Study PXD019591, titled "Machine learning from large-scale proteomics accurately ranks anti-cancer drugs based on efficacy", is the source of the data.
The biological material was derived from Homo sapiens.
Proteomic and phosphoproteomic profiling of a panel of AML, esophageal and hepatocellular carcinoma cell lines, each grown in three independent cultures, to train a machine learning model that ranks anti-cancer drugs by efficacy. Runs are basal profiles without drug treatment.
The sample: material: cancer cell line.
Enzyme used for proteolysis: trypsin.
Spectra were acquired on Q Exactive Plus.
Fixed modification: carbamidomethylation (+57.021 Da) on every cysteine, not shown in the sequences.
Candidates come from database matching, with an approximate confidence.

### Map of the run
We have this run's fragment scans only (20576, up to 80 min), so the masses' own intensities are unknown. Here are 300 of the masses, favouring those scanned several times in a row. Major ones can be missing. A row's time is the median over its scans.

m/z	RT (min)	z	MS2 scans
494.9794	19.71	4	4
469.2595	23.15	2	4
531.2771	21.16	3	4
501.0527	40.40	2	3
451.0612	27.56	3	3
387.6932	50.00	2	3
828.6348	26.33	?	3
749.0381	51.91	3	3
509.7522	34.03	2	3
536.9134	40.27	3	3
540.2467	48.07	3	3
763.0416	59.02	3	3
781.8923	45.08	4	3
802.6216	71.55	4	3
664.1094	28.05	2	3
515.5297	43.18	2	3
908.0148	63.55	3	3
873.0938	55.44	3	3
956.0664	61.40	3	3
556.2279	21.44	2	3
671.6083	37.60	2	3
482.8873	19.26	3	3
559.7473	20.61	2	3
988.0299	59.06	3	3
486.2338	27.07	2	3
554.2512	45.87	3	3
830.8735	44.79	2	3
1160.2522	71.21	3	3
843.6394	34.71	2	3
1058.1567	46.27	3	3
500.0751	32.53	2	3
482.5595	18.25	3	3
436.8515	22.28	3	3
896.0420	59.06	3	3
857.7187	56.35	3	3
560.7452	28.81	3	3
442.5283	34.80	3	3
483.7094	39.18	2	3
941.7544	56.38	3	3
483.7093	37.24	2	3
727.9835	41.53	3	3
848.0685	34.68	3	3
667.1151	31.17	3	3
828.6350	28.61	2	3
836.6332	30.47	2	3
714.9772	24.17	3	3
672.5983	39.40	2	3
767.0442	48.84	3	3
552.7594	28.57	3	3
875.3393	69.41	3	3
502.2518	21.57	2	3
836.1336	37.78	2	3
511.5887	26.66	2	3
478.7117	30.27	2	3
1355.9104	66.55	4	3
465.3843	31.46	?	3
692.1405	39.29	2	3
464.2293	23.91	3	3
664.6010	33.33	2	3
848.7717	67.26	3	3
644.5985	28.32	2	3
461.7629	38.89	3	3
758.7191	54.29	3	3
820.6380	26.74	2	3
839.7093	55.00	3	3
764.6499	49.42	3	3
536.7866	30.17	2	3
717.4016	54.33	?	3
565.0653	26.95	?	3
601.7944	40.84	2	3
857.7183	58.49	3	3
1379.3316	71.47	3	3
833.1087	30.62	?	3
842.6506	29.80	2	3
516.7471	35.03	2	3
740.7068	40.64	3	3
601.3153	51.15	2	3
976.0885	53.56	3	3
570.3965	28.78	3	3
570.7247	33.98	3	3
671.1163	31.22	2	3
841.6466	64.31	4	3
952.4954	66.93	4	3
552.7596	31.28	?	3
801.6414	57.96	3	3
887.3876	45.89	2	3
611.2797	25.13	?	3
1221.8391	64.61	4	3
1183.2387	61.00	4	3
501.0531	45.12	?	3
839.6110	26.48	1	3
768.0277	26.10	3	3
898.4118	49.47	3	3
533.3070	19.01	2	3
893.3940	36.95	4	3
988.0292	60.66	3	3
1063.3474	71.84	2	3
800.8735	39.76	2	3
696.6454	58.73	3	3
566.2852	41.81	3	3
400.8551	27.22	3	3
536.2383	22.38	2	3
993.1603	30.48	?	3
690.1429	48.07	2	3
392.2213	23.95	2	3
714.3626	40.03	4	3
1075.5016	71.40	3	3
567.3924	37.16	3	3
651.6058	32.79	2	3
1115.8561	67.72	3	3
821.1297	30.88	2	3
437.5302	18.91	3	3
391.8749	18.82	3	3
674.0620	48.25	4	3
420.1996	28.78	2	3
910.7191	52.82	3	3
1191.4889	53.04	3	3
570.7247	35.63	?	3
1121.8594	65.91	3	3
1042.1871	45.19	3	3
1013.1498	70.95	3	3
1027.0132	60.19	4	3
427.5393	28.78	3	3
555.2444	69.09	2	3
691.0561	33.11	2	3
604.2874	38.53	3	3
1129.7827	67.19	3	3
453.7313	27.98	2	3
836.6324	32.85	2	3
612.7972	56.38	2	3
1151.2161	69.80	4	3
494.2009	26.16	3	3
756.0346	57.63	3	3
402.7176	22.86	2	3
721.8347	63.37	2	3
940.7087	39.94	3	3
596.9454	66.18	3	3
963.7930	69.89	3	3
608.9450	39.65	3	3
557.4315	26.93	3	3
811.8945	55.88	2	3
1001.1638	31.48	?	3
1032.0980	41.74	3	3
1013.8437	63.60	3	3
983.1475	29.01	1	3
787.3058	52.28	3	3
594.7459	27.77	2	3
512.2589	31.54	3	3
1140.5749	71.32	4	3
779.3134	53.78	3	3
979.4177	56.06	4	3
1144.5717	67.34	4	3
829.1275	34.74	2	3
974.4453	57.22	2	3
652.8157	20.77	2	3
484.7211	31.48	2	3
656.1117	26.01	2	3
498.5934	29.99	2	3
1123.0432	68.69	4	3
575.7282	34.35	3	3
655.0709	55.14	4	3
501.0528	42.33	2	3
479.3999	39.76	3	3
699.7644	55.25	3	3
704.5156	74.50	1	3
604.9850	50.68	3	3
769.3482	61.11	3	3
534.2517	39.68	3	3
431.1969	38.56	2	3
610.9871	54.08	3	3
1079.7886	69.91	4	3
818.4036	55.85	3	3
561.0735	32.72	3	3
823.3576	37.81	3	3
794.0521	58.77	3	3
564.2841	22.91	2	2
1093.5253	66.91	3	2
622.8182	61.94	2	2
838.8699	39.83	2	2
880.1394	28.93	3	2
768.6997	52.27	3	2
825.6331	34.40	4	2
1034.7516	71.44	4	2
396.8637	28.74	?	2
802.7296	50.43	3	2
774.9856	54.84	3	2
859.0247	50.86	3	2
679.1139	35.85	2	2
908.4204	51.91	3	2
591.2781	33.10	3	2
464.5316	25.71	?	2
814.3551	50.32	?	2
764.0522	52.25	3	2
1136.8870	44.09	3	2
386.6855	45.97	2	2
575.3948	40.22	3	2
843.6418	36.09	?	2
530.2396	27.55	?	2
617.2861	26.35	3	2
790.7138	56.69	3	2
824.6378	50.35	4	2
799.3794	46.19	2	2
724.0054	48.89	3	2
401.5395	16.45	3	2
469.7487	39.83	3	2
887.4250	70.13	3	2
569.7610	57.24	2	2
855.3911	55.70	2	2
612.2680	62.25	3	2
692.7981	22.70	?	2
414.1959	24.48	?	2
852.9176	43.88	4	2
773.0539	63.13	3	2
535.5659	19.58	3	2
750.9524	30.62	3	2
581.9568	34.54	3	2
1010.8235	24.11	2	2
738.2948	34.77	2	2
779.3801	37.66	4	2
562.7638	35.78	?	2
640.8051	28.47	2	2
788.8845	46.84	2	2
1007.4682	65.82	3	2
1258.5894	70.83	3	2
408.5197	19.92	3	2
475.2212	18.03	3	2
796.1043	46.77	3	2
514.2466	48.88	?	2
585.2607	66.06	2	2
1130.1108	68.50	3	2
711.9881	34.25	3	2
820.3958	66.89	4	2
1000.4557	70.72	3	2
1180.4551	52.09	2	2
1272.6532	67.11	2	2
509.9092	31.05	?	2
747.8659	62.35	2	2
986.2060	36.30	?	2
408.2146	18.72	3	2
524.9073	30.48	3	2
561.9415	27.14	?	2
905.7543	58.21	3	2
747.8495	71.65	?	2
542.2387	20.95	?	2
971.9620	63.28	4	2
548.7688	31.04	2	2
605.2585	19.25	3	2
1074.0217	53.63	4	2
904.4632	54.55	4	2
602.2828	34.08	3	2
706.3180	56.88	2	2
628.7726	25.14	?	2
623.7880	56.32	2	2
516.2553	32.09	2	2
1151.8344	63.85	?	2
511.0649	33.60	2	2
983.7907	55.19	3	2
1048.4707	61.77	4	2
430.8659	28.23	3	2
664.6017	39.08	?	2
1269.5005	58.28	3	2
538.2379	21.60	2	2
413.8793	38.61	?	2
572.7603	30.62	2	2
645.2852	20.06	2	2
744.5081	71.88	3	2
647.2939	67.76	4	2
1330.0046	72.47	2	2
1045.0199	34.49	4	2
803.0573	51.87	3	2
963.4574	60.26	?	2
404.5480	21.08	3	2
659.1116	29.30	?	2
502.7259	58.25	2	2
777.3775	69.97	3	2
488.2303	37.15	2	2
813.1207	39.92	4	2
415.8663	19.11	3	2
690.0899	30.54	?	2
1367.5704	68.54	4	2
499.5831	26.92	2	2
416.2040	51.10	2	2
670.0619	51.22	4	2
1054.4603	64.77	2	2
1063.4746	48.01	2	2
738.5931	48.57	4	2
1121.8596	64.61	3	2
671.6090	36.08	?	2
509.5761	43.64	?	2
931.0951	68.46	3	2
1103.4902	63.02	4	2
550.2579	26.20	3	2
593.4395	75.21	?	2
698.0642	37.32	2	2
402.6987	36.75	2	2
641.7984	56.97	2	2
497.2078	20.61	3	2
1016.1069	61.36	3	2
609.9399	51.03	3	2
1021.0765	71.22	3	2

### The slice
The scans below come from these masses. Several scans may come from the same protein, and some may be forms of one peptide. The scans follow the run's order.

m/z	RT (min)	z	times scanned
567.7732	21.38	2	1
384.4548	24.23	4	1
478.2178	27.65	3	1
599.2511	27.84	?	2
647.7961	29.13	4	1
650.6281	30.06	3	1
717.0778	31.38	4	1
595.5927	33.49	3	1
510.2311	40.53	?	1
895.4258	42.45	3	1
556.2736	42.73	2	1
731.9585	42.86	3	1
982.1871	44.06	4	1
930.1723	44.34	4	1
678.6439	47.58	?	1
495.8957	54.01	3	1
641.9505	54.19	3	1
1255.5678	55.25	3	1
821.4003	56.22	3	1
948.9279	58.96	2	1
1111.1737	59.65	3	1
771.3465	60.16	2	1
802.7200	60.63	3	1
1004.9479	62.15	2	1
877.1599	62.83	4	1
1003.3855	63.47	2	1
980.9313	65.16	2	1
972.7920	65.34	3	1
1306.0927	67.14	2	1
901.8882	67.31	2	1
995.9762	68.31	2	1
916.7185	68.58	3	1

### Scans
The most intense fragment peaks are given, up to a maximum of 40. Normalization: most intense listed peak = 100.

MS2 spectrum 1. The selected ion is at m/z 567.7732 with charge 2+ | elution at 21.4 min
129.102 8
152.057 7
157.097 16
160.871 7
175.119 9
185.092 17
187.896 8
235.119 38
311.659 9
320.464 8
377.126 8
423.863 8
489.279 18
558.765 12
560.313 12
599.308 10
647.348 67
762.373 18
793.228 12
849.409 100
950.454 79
Rank 1: SPTSDSASVQR 99%
Peak annotations: 849.409 (y(8)) | 950.454 (y(9)) | 647.348 (y(6)) | 489.279 (y(4)) | 762.373 (y(7)) | 185.092 (b(2)) | 157.097 (a(2)) | 558.765 (parent-18^2+) | 560.313 (y(5)) | 175.119 (y(1))

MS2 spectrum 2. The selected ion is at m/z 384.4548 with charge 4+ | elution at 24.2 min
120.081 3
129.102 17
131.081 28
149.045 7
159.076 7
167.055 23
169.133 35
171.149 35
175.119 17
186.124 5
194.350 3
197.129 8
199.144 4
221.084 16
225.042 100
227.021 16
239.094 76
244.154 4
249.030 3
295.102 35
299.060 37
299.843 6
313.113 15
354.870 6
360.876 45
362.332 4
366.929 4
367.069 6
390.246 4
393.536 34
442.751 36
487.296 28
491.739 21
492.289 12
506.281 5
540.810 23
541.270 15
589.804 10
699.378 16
Rank 1: VVSAPVGKET[Phospho]PSKR 99%
Peak annotations: 442.751 (y(8)-98^2+) | 171.149 (a(2)) | 393.536 (y(10)^3+) | 487.296 (y(4)) | 540.810 (y(10)-98^2+) | 491.739 (y(8)^2+) | 175.119 (y(1)) | 699.378 (y(6)-98) | 541.270 (y(9)^2+) | 492.289 (y(9)-98^2+) | 589.804 (y(10)^2+) | 390.246 (y(3)) | 199.144 (b(2)) | 244.154 (y(4)^2+)

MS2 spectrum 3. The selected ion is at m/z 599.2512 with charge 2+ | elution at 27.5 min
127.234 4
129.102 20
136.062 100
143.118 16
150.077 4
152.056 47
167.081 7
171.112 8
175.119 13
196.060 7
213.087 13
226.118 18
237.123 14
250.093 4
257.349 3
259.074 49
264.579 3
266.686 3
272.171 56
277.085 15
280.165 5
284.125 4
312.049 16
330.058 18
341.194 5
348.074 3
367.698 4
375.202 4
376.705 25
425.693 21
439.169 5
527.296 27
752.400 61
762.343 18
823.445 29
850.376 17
Rank 1: EM[Oxidation]APQSVS[Phospho]PR 99%
Peak annotations: 752.400 (y(7)-98) | 272.171 (y(2)) | 259.074 (b(2)-18) | 823.445 (y(8)-98) | 527.296 (y(5)-98) | 376.705 (y(7)-98^2+) | 425.693 (y(7)^2+) | 226.118 (int(PQ)) | 850.376 (y(7)) | 277.085 (b(2)) | 213.087 (b(2)-64) | 175.119 (y(1)) | 341.194 (y(3)-98) | 439.169 (y(3)) | 284.125 (b(3)-64)

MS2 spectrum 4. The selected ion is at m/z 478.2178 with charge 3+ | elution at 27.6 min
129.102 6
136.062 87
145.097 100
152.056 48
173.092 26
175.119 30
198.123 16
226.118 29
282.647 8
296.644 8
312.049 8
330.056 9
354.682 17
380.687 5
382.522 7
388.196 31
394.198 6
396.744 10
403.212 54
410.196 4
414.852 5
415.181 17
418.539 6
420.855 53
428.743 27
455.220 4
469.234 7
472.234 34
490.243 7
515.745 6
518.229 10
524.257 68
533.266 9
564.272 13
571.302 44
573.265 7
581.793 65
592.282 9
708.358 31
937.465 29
Rank 1: TAPQTQHVS[Phospho]PMR 99%
Peak annotations: 145.097 (a(2)) | 581.793 (y(10)-98^2+) | 403.212 (y(3)) | 420.855 (y(10)^3+) | 571.302 (y(5)-98) | 472.234 (y(4)-98) | 708.358 (y(6)-98) | 175.119 (y(1)) | 226.118 (int(PQ)) | 937.465 (y(8)-98) | 173.092 (b(2)) | 354.682 (y(6)-98^2+) | 198.123 (int(PQ-28)) | 518.229 (y(8)^2+) | 592.282 (int(PQTQH)) | 533.266 (y(9)-98^2+) | 469.234 (y(8)-98^2+)

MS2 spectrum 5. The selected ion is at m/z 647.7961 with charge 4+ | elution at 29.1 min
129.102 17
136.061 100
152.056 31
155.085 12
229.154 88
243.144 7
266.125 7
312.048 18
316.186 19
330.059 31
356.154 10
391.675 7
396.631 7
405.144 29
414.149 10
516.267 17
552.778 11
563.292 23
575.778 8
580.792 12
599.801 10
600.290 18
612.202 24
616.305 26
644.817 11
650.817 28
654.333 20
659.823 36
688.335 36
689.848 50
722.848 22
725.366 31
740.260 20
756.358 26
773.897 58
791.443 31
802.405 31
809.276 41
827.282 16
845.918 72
Rank 1: KNS[Phospho]SDQSASGPAAGGHHQPLHQSPL 55%; or KNSS[Phospho]DQSASGPAAGGHHQPLHQSPL 40%
Peak annotations (first sequence): 229.154 (y(2)) | 845.918 (y(17)^2+) | 773.897 (y(15)^2+) | 689.848 (y(13)^2+) | 809.276 (b(7)-18) | 791.443 (y(7)) | 802.405 (y(16)^2+) | 725.366 (y(14)^2+) | 405.144 (b(7)-18^2+) | 612.202 (b(5)) | 563.292 (y(5)-18) | 740.260 (b(6)) | 654.333 (y(12)^2+) | 316.186 (y(3)) | 516.267 (y(15)^3+) | 827.282 (b(7)) | 414.149 (b(7)^2+) | 243.144 (b(2)) | 266.125 (int(HQ))

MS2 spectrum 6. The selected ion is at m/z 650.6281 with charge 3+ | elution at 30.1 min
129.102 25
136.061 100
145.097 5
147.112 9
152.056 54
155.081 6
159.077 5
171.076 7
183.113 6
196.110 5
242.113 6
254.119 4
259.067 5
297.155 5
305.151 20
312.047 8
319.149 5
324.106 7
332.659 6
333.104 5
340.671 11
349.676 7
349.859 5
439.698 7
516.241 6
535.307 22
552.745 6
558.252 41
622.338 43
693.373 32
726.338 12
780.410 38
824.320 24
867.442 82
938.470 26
Rank 1: KDASSS[Phospho]PASTASSASSTSLK 60%; or KDASS[Phospho]SPASTASSASSTSLK 15%; or KDAS[Phospho]SSPASTASSASSTSLK 10%
Peak annotations (first sequence): 867.442 (y(9)) | 622.338 (y(6)) | 558.252 (b(6)-98) | 780.410 (y(8)) | 693.373 (y(7)) | 938.470 (y(10)) | 129.102 (y(1)-18) | 824.320 (b(8)) | 535.307 (y(5)) | 726.338 (b(8)-98) | 147.112 (y(1)) | 297.155 (b(3)-18) | 159.077 (int(AS))

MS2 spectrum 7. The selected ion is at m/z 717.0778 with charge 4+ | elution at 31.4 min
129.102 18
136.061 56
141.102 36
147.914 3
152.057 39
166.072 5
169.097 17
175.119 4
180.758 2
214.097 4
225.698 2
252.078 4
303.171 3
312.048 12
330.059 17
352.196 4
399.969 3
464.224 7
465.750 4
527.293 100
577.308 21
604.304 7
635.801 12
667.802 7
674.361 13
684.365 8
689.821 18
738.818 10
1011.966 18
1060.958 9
Rank 1: APPQTHLPSGASSGTGSASATHGGGS[Phospho]PPGTR 40%; or APPQTHLPSGASSGTGS[Phospho]ASATHGGGSPPGTR 5%; or APPQTHLPSGASSGTGSAS[Phospho]ATHGGGSPPGTR 5%
Peak annotations (first sequence): 527.293 (y(5)) | 141.102 (a(2)) | 577.308 (int(PQTHL)) | 1011.966 (y(24)-98^2+) | 689.821 (y(16)-98^2+) | 169.097 (b(2)) | 674.361 (int(PPQTHL)) | 738.818 (y(16)^2+) | 1060.958 (y(24)^2+) | 464.224 (int(PQTH)) | 175.119 (y(1)) | 352.196 (int(THL))

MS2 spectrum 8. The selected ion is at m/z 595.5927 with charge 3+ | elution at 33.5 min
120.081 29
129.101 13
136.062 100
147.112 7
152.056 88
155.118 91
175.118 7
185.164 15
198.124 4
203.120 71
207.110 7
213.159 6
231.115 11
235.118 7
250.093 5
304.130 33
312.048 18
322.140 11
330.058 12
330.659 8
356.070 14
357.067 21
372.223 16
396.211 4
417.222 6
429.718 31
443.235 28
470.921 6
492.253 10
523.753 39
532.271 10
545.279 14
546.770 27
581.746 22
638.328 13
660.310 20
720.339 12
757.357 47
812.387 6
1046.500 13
Rank 1: unassigned

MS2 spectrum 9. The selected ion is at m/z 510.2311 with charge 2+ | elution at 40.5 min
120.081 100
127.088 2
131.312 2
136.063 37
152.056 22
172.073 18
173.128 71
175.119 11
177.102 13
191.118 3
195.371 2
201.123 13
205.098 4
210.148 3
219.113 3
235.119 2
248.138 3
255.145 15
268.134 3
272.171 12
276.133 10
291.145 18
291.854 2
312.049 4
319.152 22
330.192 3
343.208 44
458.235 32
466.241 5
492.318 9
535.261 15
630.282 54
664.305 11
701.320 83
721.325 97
Rank 1: SIS[Phospho]DPPAPR 85%; or S[Phospho]ISDPPAPR 10%
Peak annotations (first sequence): 173.128 (a(2)) | 343.208 (y(3)) | 255.145 (y(2)-17) | 201.123 (b(2)) | 272.171 (y(2)) | 175.119 (y(1))

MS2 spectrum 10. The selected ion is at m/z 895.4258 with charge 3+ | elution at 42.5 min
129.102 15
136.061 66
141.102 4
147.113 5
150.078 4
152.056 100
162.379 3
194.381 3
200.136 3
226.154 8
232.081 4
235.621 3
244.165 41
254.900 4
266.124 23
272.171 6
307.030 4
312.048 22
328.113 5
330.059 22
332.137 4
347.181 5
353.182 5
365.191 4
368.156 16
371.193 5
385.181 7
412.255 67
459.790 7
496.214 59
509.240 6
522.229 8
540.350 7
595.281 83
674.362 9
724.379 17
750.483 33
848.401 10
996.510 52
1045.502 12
Rank 1: TEHQVPSSVSSPDDAMVS[Phospho]PLKPAPK 90%
Peak annotations: 595.281 (b(5)) | 412.255 (y(4)) | 496.214 (b(4)) | 996.510 (y(20)-98^2+) | 244.165 (y(2)) | 750.483 (y(7)) | 266.124 (int(HQ)) | 724.379 (y(14)-98^2+) | 368.156 (b(3)) | 129.102 (y(1)-18) | 1045.502 (y(20)^2+) | 226.154 (y(2)-18) | 540.350 (y(5)) | 459.790 (y(9)-98^2+) | 147.113 (y(1)) | 328.113 (int(PDD)) | 371.193 (int(VPSS)) | 365.191 (int(HQV))

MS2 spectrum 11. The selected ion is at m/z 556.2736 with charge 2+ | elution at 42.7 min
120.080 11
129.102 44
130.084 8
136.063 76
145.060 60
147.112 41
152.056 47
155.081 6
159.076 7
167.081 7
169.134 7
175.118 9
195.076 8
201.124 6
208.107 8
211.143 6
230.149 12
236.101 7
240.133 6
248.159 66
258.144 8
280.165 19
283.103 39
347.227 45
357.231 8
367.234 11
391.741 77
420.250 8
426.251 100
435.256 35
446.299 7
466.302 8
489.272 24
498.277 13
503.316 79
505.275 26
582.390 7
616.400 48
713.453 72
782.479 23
Rank 1: SGSS[Phospho]PLGVVTK 98%
Peak annotations: 503.316 (y(5)) | 391.741 (y(8)-98^2+) | 713.453 (y(7)) | 248.159 (y(2)) | 145.060 (b(2)) | 616.400 (y(6)) | 347.227 (y(3)) | 129.102 (y(1)-18) | 147.112 (y(1)) | 435.256 (y(9)-98^2+) | 782.479 (y(8)-98) | 230.149 (y(2)-18) | 367.234 (int(PLGV)) | 357.231 (y(7)^2+) | 466.302 (int(PLGVV)) | 446.299 (y(4)) | 211.143 (int(PL)) | 201.124 (int(VT))

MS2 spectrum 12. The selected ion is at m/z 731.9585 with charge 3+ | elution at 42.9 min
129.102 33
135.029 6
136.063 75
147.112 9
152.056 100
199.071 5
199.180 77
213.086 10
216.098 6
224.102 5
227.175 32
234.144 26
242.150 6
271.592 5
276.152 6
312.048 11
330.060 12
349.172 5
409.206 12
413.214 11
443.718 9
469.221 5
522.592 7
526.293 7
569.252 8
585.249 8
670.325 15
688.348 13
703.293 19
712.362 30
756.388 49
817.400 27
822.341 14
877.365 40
Rank 1: N[Deamidated]RS[Phospho]HKSSESSMSETESDSK 45%
Peak annotations: 129.102 (y(1)-18) | 234.144 (y(2)) | 147.112 (y(1)) | 349.172 (y(3))

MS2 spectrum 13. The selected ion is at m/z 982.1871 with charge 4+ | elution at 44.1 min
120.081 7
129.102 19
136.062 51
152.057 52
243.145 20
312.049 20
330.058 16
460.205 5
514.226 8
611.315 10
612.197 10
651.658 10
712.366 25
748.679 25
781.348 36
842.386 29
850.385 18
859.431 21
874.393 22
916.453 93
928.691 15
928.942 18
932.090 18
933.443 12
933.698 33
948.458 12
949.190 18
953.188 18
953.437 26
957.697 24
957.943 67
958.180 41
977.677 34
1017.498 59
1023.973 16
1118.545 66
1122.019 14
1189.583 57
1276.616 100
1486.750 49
Rank 1: KNS[Phospho]SDQSASGPAAGGHHQPLHQS[Phospho]PLSATTGFTTSTFR 40%; or KNSS[Phospho]DQSASGPAAGGHHQPLHQS[Phospho]PLSATTGFTTSTFR 25%; or KNSSDQSAS[Phospho]GPAAGGHHQPLHQS[Phospho]PLSATTGFTTSTFR 15%; or KNSSDQS[Phospho]ASGPAAGGHHQPLHQS[Phospho]PLSATTGFTTSTFR 10%
Peak annotations (first sequence): 1276.616 (y(12)) | 916.453 (y(8)) | 957.943 (parent-98^4+ iso1) | 1118.545 (y(10)) | 1017.498 (y(9)) | 1189.583 (y(11)) | 1486.750 (y(14)) | 977.677 (parent-18^4+) | 712.366 (y(6)) | 957.697 (parent-98^4+) | 859.431 (y(7)) | 243.145 (b(2)) | 850.385 (b(18)-98^2+) | 1023.973 (b(21)-98^2+) | 612.197 (b(5)) | 611.315 (y(5)) | 514.226 (b(5)-98) | 120.081 (imm(F)) | 460.205 (int(GHHQ))

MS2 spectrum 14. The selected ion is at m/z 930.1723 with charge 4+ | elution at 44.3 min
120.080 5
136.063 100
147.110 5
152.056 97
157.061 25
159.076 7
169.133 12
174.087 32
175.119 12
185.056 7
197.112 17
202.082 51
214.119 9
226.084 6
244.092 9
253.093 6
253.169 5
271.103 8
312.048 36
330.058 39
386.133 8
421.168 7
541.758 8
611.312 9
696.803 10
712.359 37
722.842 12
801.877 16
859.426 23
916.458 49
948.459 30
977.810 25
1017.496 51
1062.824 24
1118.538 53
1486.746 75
Rank 1: NSSDQSASGPAAGGHHQPLHQS[Phospho]PLSATTGFTTSTFR 55%; or NSSDQSAS[Phospho]GPAAGGHHQPLHQSPLSATTGFTTSTFR 10%; or NSS[Phospho]DQSASGPAAGGHHQPLHQSPLSATTGFTTSTFR 10%; or NSSDQS[Phospho]ASGPAAGGHHQPLHQSPLSATTGFTTSTFR 10%
Peak annotations (first sequence): 1486.746 (y(14)) | 1118.538 (y(10)) | 1017.496 (y(9)) | 202.082 (b(2)) | 712.359 (y(6)) | 174.087 (a(2)) | 1062.824 (y(31)^3+) | 859.426 (y(7)) | 175.119 (y(1)) | 611.312 (y(5)) | 244.092 (int(DQ)) | 386.133 (b(4)-18) | 271.103 (b(3)-18) | 185.056 (b(2)-17) | 159.076 (int(SA)) | 120.080 (imm(F))

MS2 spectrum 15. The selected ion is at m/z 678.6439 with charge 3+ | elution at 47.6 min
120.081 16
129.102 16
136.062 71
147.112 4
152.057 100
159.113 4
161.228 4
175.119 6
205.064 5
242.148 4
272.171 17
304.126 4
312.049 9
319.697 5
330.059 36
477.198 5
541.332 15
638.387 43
Rank 1: M[Oxidation]GNLQNS[Phospho]PVNMNPPPLSK 30%; or MGNLQNS[Phospho]PVNM[Oxidation]NPPPLSK 25%
Peak annotations (first sequence): 638.387 (y(6)) | 129.102 (y(1)-18) | 541.332 (y(5)) | 205.064 (b(2)) | 319.697 (y(6)^2+) | 147.112 (y(1))

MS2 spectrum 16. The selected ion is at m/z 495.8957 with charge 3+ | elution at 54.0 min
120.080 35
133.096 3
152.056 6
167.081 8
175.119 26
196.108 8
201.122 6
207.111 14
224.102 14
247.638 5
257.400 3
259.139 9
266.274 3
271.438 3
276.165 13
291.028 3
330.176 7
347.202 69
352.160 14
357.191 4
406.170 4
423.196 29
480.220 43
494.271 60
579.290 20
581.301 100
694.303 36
Rank 1: GS[Phospho]PQAGVDLSFATR 99%
Peak annotations: 581.301 (y(5)) | 347.202 (y(3)) | 494.271 (y(4)) | 480.220 (b(6)-98) | 694.303 (b(8)-98) | 120.080 (imm(F)) | 423.196 (b(5)-98) | 175.119 (y(1)) | 579.290 (b(7)-98) | 352.160 (b(4)-98) | 224.102 (b(3)-98) | 276.165 (y(2)) | 259.139 (y(2)-17) | 330.176 (y(3)-17) | 201.122 (int(LS)) | 247.638 (y(4)^2+)

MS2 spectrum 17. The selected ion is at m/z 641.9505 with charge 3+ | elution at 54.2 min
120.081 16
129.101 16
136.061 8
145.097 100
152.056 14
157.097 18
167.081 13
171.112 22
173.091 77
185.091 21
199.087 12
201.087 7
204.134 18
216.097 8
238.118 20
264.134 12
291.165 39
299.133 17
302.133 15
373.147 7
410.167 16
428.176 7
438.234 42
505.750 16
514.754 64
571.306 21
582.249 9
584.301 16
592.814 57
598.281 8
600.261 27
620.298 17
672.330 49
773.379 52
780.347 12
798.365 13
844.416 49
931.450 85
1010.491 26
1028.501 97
Rank 1: TAESQT[Phospho]PTPSATSFFSGK 75%; or TAES[Phospho]QTPTPSATSFFSGK 15%; or TAESQTPT[Phospho]PSATSFFSGK 5%
Peak annotations (first sequence): 145.097 (a(2)) | 1028.501 (y(10)) | 931.450 (y(9)) | 173.091 (b(2)) | 514.754 (y(10)^2+) | 773.379 (y(7)) | 672.330 (y(6)) | 844.416 (y(8)) | 438.234 (y(4)) | 291.165 (y(3)) | 600.261 (b(6)-98) | 1010.491 (y(10)-18) | 185.091 (int(PS)) | 204.134 (y(2)) | 157.097 (int(PS-28)) | 505.750 (y(10)-18^2+) | 129.101 (y(1)-18) | 120.081 (imm(F)) | 302.133 (b(3)) | 798.365 (b(8)-98) | 167.081 (int(PS-18)) | 216.097 (int(SQ)) | 201.087 (int(AE))

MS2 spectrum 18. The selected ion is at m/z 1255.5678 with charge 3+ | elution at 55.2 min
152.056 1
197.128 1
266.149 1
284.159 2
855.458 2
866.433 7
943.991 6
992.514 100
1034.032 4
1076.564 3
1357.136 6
Rank 1: ITS[Phospho]VSTGNLCTEEQT[Phospho]PPPRPEAYPIPTQTYTR 15%; or ITSVS[Phospho]TGNLCTEEQT[Phospho]PPPRPEAYPIPTQTYTR 15%; or IT[Phospho]SVSTGNLCTEEQT[Phospho]PPPRPEAYPIPTQTYTR 15%; or ITSVST[Phospho]GNLCTEEQT[Phospho]PPPRPEAYPIPTQTYTR 5%
Peak annotations (first sequence): 992.514 (y(17)^2+) | 866.433 (y(7)) | 943.991 (y(16)^2+) | 1034.032 (y(18)-98^2+) | 1076.564 (y(9)) | 284.159 (b(3)-98) | 855.458 (b(9)-98) | 197.128 (b(2)-18)

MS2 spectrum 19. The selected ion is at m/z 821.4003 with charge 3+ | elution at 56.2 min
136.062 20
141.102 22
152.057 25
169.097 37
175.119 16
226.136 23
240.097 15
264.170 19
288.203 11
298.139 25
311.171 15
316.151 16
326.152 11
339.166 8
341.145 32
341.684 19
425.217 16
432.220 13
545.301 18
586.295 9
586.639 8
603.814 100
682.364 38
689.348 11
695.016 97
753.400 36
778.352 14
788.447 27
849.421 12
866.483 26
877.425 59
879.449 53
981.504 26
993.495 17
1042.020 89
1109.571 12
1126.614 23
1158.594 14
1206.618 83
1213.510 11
Rank 1: APLPPMPASQS[Phospho]VPQDLAHIQER 50%; or APLPPMPAS[Phospho]QSVPQDLAHIQER 45%
Peak annotations (first sequence): 603.814 (y(10)^2+) | 1042.020 (y(19)-98^2+) | 1206.618 (y(10)) | 879.449 (y(16)-98^2+) | 682.364 (y(5)) | 169.097 (b(2)) | 753.400 (y(6)) | 341.145 (int(PQD)) | 981.504 (y(8)) | 866.483 (y(7)) | 141.102 (a(2)) | 264.170 (b(3)-18) | 341.684 (y(5)^2+) | 545.301 (y(4)) | 993.495 (y(18)-98^2+) | 175.119 (y(1)) | 1158.594 (b(12)-98) | 432.220 (y(3)) | 1109.571 (y(9)) | 326.152 (int(PPM))

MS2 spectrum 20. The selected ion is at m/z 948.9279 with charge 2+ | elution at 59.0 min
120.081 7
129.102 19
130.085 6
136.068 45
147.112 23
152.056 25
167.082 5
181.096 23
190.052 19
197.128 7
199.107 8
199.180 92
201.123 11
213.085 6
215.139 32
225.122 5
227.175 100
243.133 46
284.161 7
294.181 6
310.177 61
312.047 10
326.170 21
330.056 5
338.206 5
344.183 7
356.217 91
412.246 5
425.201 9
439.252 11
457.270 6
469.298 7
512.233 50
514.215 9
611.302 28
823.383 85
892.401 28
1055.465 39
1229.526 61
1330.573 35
Rank 1: LLELTSSYS[Phospho]PDVSDYK 95%
Peak annotations: 227.175 (b(2)) | 199.180 (a(2)) | 356.217 (b(3)) | 823.383 (y(7)) | 1229.526 (y(11)-98) | 310.177 (y(2)) | 512.233 (y(4)) | 243.133 (int(LE)) | 1055.465 (y(9)-98) | 1330.573 (y(12)-98) | 215.139 (int(LT)) | 611.302 (y(5)) | 147.112 (y(1)) | 326.170 (int(ELT-18)) | 129.102 (y(1)-18) | 425.201 (y(3)) | 514.215 (int(PDVSD)) | 197.128 (int(LT-18)) | 469.298 (b(4)) | 344.183 (int(ELT)) | 130.085 (y(1)-17) | 213.085 (int(PD)) | 225.122 (int(LE-18)) | 338.206 (b(3)-18)

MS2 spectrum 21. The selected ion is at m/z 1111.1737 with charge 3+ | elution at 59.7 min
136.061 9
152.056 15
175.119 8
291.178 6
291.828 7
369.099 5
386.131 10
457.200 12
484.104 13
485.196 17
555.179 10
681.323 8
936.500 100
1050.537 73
Rank 1: SNS[Phospho]DVTISDIDAEDVLDQNAVNPNTGAALHR 30%; or S[Phospho]NSDVTISDIDAEDVLDQNAVNPNTGAALHR 25%
Peak annotations (first sequence): 936.500 (y(9)) | 1050.537 (y(10)) | 485.196 (b(5)-98) | 484.104 (b(4)) | 386.131 (b(4)-98) | 175.119 (y(1))

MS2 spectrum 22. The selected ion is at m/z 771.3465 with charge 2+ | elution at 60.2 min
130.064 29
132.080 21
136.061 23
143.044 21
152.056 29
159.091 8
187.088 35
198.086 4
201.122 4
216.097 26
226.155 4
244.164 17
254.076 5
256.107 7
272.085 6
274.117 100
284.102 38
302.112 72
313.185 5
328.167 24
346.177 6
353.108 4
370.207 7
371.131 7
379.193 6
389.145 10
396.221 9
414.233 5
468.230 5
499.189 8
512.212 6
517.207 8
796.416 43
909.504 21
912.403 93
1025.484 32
Rank 1: DWSQITAEVTS[Phospho]PK 95%
Peak annotations: 274.117 (a(2)) | 912.403 (y(8)) | 302.112 (b(2)) | 284.102 (b(2)-18) | 1025.484 (y(9)) | 216.097 (int(SQ)) | 244.164 (y(2)) | 389.145 (b(3)) | 517.207 (b(4)) | 499.189 (b(4)-18) | 159.091 (imm(W)) | 371.131 (b(3)-18) | 512.212 (y(4)) | 414.233 (y(4)-98) | 313.185 (y(3)-98) | 201.122 (int(VT)) | 198.086 (int(SQ-18)) | 226.155 (y(2)-18)

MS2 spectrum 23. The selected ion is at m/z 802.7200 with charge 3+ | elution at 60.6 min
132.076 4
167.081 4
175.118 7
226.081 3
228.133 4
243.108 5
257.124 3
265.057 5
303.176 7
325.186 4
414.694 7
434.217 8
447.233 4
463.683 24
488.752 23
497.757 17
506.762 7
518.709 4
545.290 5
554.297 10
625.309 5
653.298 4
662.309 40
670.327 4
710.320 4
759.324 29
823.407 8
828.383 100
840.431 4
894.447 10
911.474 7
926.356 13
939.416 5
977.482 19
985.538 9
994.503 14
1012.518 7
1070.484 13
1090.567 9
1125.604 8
Rank 1: QGAIYHGLATLLNQPS[Phospho]PMMQR 99%
Peak annotations: 828.383 (y(7)-98) | 662.309 (y(5)) | 463.683 (y(7)^2+) | 497.757 (b(10)-18^2+) | 994.503 (b(10)-18) | 1070.484 (y(9)-98) | 926.356 (y(7)) | 894.447 (b(9)-17) | 554.297 (b(11)-18^2+) | 434.217 (y(3)) | 823.407 (b(8)-17) | 1125.604 (b(11)) | 175.118 (y(1)) | 303.176 (y(2)) | 1012.518 (b(10)) | 414.694 (y(7)-98^2+) | 911.474 (b(9)) | 506.762 (b(10)^2+) | 243.108 (int(NQ)) | 265.057 (int(PS[Phospho])) | 447.233 (b(9)-18^2+) | 653.298 (b(6)-17) | 228.133 (int(LN)) | 710.320 (b(7)-17) | 518.709 (y(8)-18^2+) | 840.431 (b(8)) | 670.327 (b(6)) | 257.124 (b(3))

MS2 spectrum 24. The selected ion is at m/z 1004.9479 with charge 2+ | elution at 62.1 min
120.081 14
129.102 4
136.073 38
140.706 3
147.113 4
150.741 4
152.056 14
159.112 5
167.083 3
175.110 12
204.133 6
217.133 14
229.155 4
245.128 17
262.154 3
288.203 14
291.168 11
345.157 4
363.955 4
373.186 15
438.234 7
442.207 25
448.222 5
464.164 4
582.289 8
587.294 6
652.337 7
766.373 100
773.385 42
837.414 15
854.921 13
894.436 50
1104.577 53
Rank 1: MAYPFQS[Phospho]PLGAPSGSFSGK 99%
Peak annotations: 766.373 (y(8)) | 1104.577 (y(12)) | 894.436 (y(10)) | 773.385 (y(16)-98^2+) | 136.073 (imm(Y)) | 245.128 (int(PF)) | 373.186 (int(PFQ)) | 837.414 (y(9)) | 217.133 (int(PF-28)) | 120.081 (imm(F)) | 854.921 (y(17)-98^2+) | 291.168 (y(3)) | 582.289 (y(6)) | 438.234 (y(4)) | 204.133 (y(2)) | 587.294 (y(13)-98^2+) | 147.113 (y(1)) | 129.102 (y(1)-18)

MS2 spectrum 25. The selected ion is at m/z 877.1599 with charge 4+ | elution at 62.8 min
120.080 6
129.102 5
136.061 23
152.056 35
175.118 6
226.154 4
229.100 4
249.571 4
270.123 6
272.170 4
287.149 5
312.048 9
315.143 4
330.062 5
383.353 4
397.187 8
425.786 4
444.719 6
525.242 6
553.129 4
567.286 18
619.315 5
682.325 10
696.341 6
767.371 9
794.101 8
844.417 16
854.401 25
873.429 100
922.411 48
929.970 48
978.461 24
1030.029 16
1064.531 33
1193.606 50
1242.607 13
Rank 1: QWVESS[Phospho]PKPMVSLLGSGRPTGS[Phospho]PLSAEFSGTR 55%; or QWVES[Phospho]SPKPMVSLLGSGRPTGS[Phospho]PLSAEFSGTR 15%; or QWVESS[Phospho]PKPMVSLLGS[Phospho]GRPTGSPLSAEFSGTR 5%; or QWVESS[Phospho]PKPMVSLLGSGRPT[Phospho]GSPLSAEFSGTR 5%
Peak annotations (first sequence): 873.429 (y(18)-98^2+) | 1193.606 (y(24)-98^2+) | 929.970 (y(19)-98^2+) | 922.411 (y(18)^2+) | 1064.531 (y(10)) | 854.401 (y(8)) | 567.286 (y(5)) | 1030.029 (y(21)-98^2+) | 1242.607 (y(24)^2+) | 767.371 (y(7)) | 397.187 (b(3)-17) | 525.242 (b(4)-18) | 175.118 (y(1)) | 696.341 (y(6)) | 120.080 (imm(F)) | 287.149 (a(2)) | 226.154 (int(PK)) | 315.143 (b(2)) | 229.100 (int(PM))

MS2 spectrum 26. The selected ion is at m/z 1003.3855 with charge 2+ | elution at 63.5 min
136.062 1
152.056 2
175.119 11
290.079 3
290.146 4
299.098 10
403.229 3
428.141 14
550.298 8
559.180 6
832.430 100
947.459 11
Rank 1: S[Phospho]DNEMCELDPGQFIDR 99%
Peak annotations: 832.430 (y(7)) | 428.141 (b(4)-98) | 947.459 (y(8)) | 175.119 (y(1)) | 299.098 (b(3)-98) | 550.298 (y(4)) | 559.180 (b(5)-98) | 290.146 (y(2)) | 403.229 (y(3)) | 290.079 (int(CE))

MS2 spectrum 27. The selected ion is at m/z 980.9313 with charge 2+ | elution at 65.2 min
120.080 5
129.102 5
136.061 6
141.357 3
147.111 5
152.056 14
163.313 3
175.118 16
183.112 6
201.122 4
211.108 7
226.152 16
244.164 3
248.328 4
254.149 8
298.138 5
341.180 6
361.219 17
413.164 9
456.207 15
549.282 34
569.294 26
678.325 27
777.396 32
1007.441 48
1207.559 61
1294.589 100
Rank 1: ASLS[Phospho]DLSSLDDVEGMSVR 60%; or AS[Phospho]LSDLSSLDDVEGMSVR 40%
Peak annotations (first sequence): 1294.589 (y(12)) | 1207.559 (y(11)) | 1007.441 (y(9)) | 549.282 (y(5)) | 777.396 (y(7)) | 678.325 (y(6)) | 569.294 (b(6)-98) | 361.219 (y(3)) | 175.118 (y(1)) | 456.207 (b(5)-98) | 254.149 (b(3)-18) | 183.112 (int(SL-18)) | 341.180 (b(4)-98) | 201.122 (int(SL)) | 244.164 (a(3))

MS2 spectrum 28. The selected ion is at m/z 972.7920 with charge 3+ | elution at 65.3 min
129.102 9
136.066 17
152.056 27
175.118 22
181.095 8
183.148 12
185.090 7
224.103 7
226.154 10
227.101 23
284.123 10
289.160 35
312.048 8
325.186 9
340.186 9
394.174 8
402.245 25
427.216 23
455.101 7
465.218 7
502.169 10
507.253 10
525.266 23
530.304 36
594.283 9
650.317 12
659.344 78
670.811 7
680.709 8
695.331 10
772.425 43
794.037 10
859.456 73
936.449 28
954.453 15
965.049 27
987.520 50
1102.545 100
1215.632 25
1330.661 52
Rank 1: GAGPELSTGPSPGS[Phospho]PTLDIDQSIEQLNR 70%; or GAGPELSTGPS[Phospho]PGSPTLDIDQSIEQLNR 15%
Peak annotations (first sequence): 1102.545 (y(9)) | 659.344 (y(5)) | 859.456 (y(7)) | 1330.661 (y(11)) | 987.520 (y(8)) | 772.425 (y(6)) | 530.304 (y(4)) | 289.160 (y(2)) | 936.449 (b(11)-18) | 1215.632 (y(10)) | 402.245 (y(3)) | 427.216 (int(PELS)) | 525.266 (b(6)) | 227.101 (int(PE)) | 175.118 (y(1)) | 954.453 (b(11)) | 507.253 (b(6)-18) | 284.123 (int(GPE)) | 695.331 (b(8)-18) | 594.283 (b(7)-18) | 340.186 (int(PEL)) | 394.174 (b(5)-18) | 185.090 (int(PS))

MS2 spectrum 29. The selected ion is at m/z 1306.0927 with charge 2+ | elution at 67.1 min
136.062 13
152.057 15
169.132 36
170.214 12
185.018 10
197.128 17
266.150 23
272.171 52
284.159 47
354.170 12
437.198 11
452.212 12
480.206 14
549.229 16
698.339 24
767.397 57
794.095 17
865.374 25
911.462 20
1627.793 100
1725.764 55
Rank 1: EGDPVSLSTPLETEFGSPSELS[Phospho]PR 55%
Peak annotations: 1627.793 (y(15)-98) | 767.397 (y(7)-98) | 1725.764 (y(15)) | 272.171 (y(2)) | 284.159 (int(PVS)) | 169.132 (int(PV-28)) | 865.374 (y(7)) | 698.339 (b(7)) | 266.150 (int(PVS-18)) | 911.462 (y(9)-98) | 197.128 (int(PV)) | 480.206 (b(5)-18)

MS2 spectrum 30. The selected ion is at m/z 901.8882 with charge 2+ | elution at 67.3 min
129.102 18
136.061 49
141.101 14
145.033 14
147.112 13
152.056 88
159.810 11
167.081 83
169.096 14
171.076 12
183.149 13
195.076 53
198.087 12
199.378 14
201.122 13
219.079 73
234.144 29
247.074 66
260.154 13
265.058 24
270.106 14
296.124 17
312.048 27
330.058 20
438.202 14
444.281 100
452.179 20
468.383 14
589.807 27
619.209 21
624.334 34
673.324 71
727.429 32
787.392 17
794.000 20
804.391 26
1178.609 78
Rank 1: DMLPS[Phospho]PEQTLS[Phospho]PLSK 85%; or DMLPS[Phospho]PEQT[Phospho]LSPLSK 5%
Peak annotations (first sequence): 444.281 (y(4)) | 219.079 (a(2)) | 673.324 (y(12)-98^2+) | 247.074 (b(2)) | 727.429 (y(7)-98) | 234.144 (y(2)) | 619.209 (int(PS[Phospho]PEQ)) | 129.102 (y(1)-18) | 147.112 (y(1))

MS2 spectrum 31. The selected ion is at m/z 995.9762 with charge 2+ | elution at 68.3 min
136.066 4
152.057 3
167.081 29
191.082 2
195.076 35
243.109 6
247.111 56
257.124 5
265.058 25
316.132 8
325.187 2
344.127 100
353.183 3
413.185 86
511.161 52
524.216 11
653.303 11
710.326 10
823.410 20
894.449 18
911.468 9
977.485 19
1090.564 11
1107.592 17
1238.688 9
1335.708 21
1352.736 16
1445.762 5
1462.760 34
Against scan 23, this peptide measures about 415.20 Da lighter. The peaks in common include that scan's b(3) and b(9). Shifted by that mass: scan 23's y(5) to 247.111 (y(2) here), y(7) to 511.161 (y(4) here).
Rank 1: QGAIYHGLATLLNQPS[Phospho]PM 90%
Peak annotations: 413.185 (y(4)-98) | 247.111 (y(2)) | 511.161 (y(4)) | 265.058 (int(PS[Phospho])) | 1335.708 (b(13)-17) | 823.410 (b(8)-17) | 894.449 (b(9)-17) | 1107.592 (b(11)-18) | 1352.736 (b(13)) | 653.303 (b(6)-17) | 710.326 (b(7)-17) | 911.468 (b(9)) | 1238.688 (b(12)) | 316.132 (y(3)-98) | 243.109 (int(NQ)) | 257.124 (b(3)) | 353.183 (b(4)-17)

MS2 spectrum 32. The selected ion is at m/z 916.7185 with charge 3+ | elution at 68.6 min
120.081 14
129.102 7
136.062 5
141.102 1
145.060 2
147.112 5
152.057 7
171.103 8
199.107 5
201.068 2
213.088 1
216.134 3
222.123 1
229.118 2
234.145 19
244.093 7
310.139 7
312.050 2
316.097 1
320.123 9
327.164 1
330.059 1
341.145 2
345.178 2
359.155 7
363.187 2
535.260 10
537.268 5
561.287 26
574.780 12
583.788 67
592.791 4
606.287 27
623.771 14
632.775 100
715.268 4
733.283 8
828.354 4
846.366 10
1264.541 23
Rank 1: SGVDQMDLFGDMSTPPDLNS[Phospho]PTESK 90%
Peak annotations: 632.775 (y(11)^2+) | 583.788 (y(11)-98^2+) | 561.287 (y(5)) | 1264.541 (y(11)) | 234.145 (y(2)) | 623.771 (y(11)-18^2+) | 120.081 (imm(F)) | 846.366 (b(8)) | 535.260 (y(10)-98^2+) | 320.123 (int(FGD)) | 733.283 (b(7)) | 244.093 (int(DQ)) | 129.102 (y(1)-18) | 359.155 (b(4)) | 310.139 (int(PPD)) | 147.112 (y(1)) | 199.107 (int(TP)) | 537.268 (int(PPDLN)) | 828.354 (b(8)-18) | 715.268 (b(7)-18) | 216.134 (a(3)) | 145.060 (b(2)) | 345.178 (y(3)-18) | 363.187 (y(3)) | 341.145 (b(4)-18) | 229.118 (int(DL)) | 213.088 (int(PD))

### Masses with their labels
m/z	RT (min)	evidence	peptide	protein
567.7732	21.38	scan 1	SPTSDSASVQR	ZFAND5
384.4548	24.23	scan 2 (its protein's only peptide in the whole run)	VVSAPVGKET[Phospho]PSKR	ORC2 (rests on one peptide)
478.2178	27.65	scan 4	TAPQTQHVS[Phospho]PMR	EEF1D
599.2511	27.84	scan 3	EM[Oxidation]APQSVS[Phospho]PR	PROX1
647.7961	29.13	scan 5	KNS[Phospho]SDQSASGPAAGGHHQPLHQSPL (site uncertain)	PROX1
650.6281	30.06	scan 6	KDASSS[Phospho]PASTASSASSTSLK (site uncertain)	TLE1
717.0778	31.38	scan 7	APPQTHLPSGASSGTGSASATHGGGS[Phospho]PPGTR (only a guess)	BAG6, if the peptide is right
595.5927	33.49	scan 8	unlabelled	-
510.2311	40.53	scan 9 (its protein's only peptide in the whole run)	SIS[Phospho]DPPAPR (site uncertain)	GNAS (rests on one peptide)
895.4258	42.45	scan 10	TEHQVPSSVSSPDDAMVS[Phospho]PLKPAPK	COBLL1
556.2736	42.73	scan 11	SGSS[Phospho]PLGVVTK	ZNF516
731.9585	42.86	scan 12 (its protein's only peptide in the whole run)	N[Deamidated]RS[Phospho]HKSSESSMSETESDSK (only a guess)	FAM133B, if the peptide is right (rests on one peptide)
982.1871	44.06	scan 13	KNS[Phospho]SDQSASGPAAGGHHQPLHQS[Phospho]PLSATTGFTTSTFR (site uncertain)	PROX1
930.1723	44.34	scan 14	NSSDQSASGPAAGGHHQPLHQS[Phospho]PLSATTGFTTSTFR (site uncertain)	PROX1
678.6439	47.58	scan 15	M[Oxidation]GNLQNS[Phospho]PVNMNPPPLSK (only a guess)	NCOA2, if the peptide is right
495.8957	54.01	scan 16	GS[Phospho]PQAGVDLSFATR	SNTB1
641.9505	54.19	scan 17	TAESQT[Phospho]PTPSATSFFSGK (site uncertain)	ADAR
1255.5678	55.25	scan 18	ITS[Phospho]VSTGNLCTEEQT[Phospho]PPPRPEAYPIPTQTYTR (only a guess)	AFDN, if the peptide is right
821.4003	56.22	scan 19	APLPPMPASQS[Phospho]VPQDLAHIQER (site uncertain)	COBLL1
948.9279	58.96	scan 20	LLELTSSYS[Phospho]PDVSDYK	COIL
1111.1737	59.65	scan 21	SNS[Phospho]DVTISDIDAEDVLDQNAVNPNTGAALHR (only a guess)	SIPA1L2, if the peptide is right
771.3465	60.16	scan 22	DWSQITAEVTS[Phospho]PK	VIL1
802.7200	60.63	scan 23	QGAIYHGLATLLNQPS[Phospho]PMMQR	AFDN
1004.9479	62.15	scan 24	MAYPFQS[Phospho]PLGAPSGSFSGK	PROX1
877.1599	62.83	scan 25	QWVESS[Phospho]PKPMVSLLGSGRPTGS[Phospho]PLSAEFSGTR (site uncertain)	TNS3
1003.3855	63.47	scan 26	S[Phospho]DNEMCELDPGQFIDR	PROX1
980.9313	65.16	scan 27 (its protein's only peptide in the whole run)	ASLS[Phospho]DLSSLDDVEGMSVR (site uncertain)	RNF34 (rests on one peptide)
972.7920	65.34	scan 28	GAGPELSTGPSPGS[Phospho]PTLDIDQSIEQLNR (site uncertain)	TNS3
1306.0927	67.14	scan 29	EGDPVSLSTPLETEFGSPSELS[Phospho]PR (uncertain)	WRAP53, if the peptide is right
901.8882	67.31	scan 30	DMLPS[Phospho]PEQTLS[Phospho]PLSK (site uncertain)	COBLL1
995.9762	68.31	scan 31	QGAIYHGLATLLNQPS[Phospho]PM	AFDN
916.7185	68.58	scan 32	SGVDQMDLFGDMSTPPDLNS[Phospho]PTESK	DAB2

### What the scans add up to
- Scans 3, 5, 13, 14, 24 and 26: 6 peptides of Prospero homeobox protein 1 (PROX1, Q92786). These scans cover residues 192-201, 295-310, 445-481 and 489-507 of its 737 residues.
- Scans 10, 19 and 30: 3 peptides of Cordon-bleu protein-like 1 (COBLL1, Q53SF7). These scans cover residues 295-316, 804-828 and 907-921 of its 1128 residues.
- Scans 23 and 31: 2 peptides of Afadin (AFDN, P55196). These scans cover residues 1092-1112 of its 1824 residues. Scan 18 may belong here too.
- Scans 25 and 28: 2 peptides of Tensin-3 (TNS3, Q68CZ2). These scans cover residues 677-704 and 948-979 of its 1445 residues.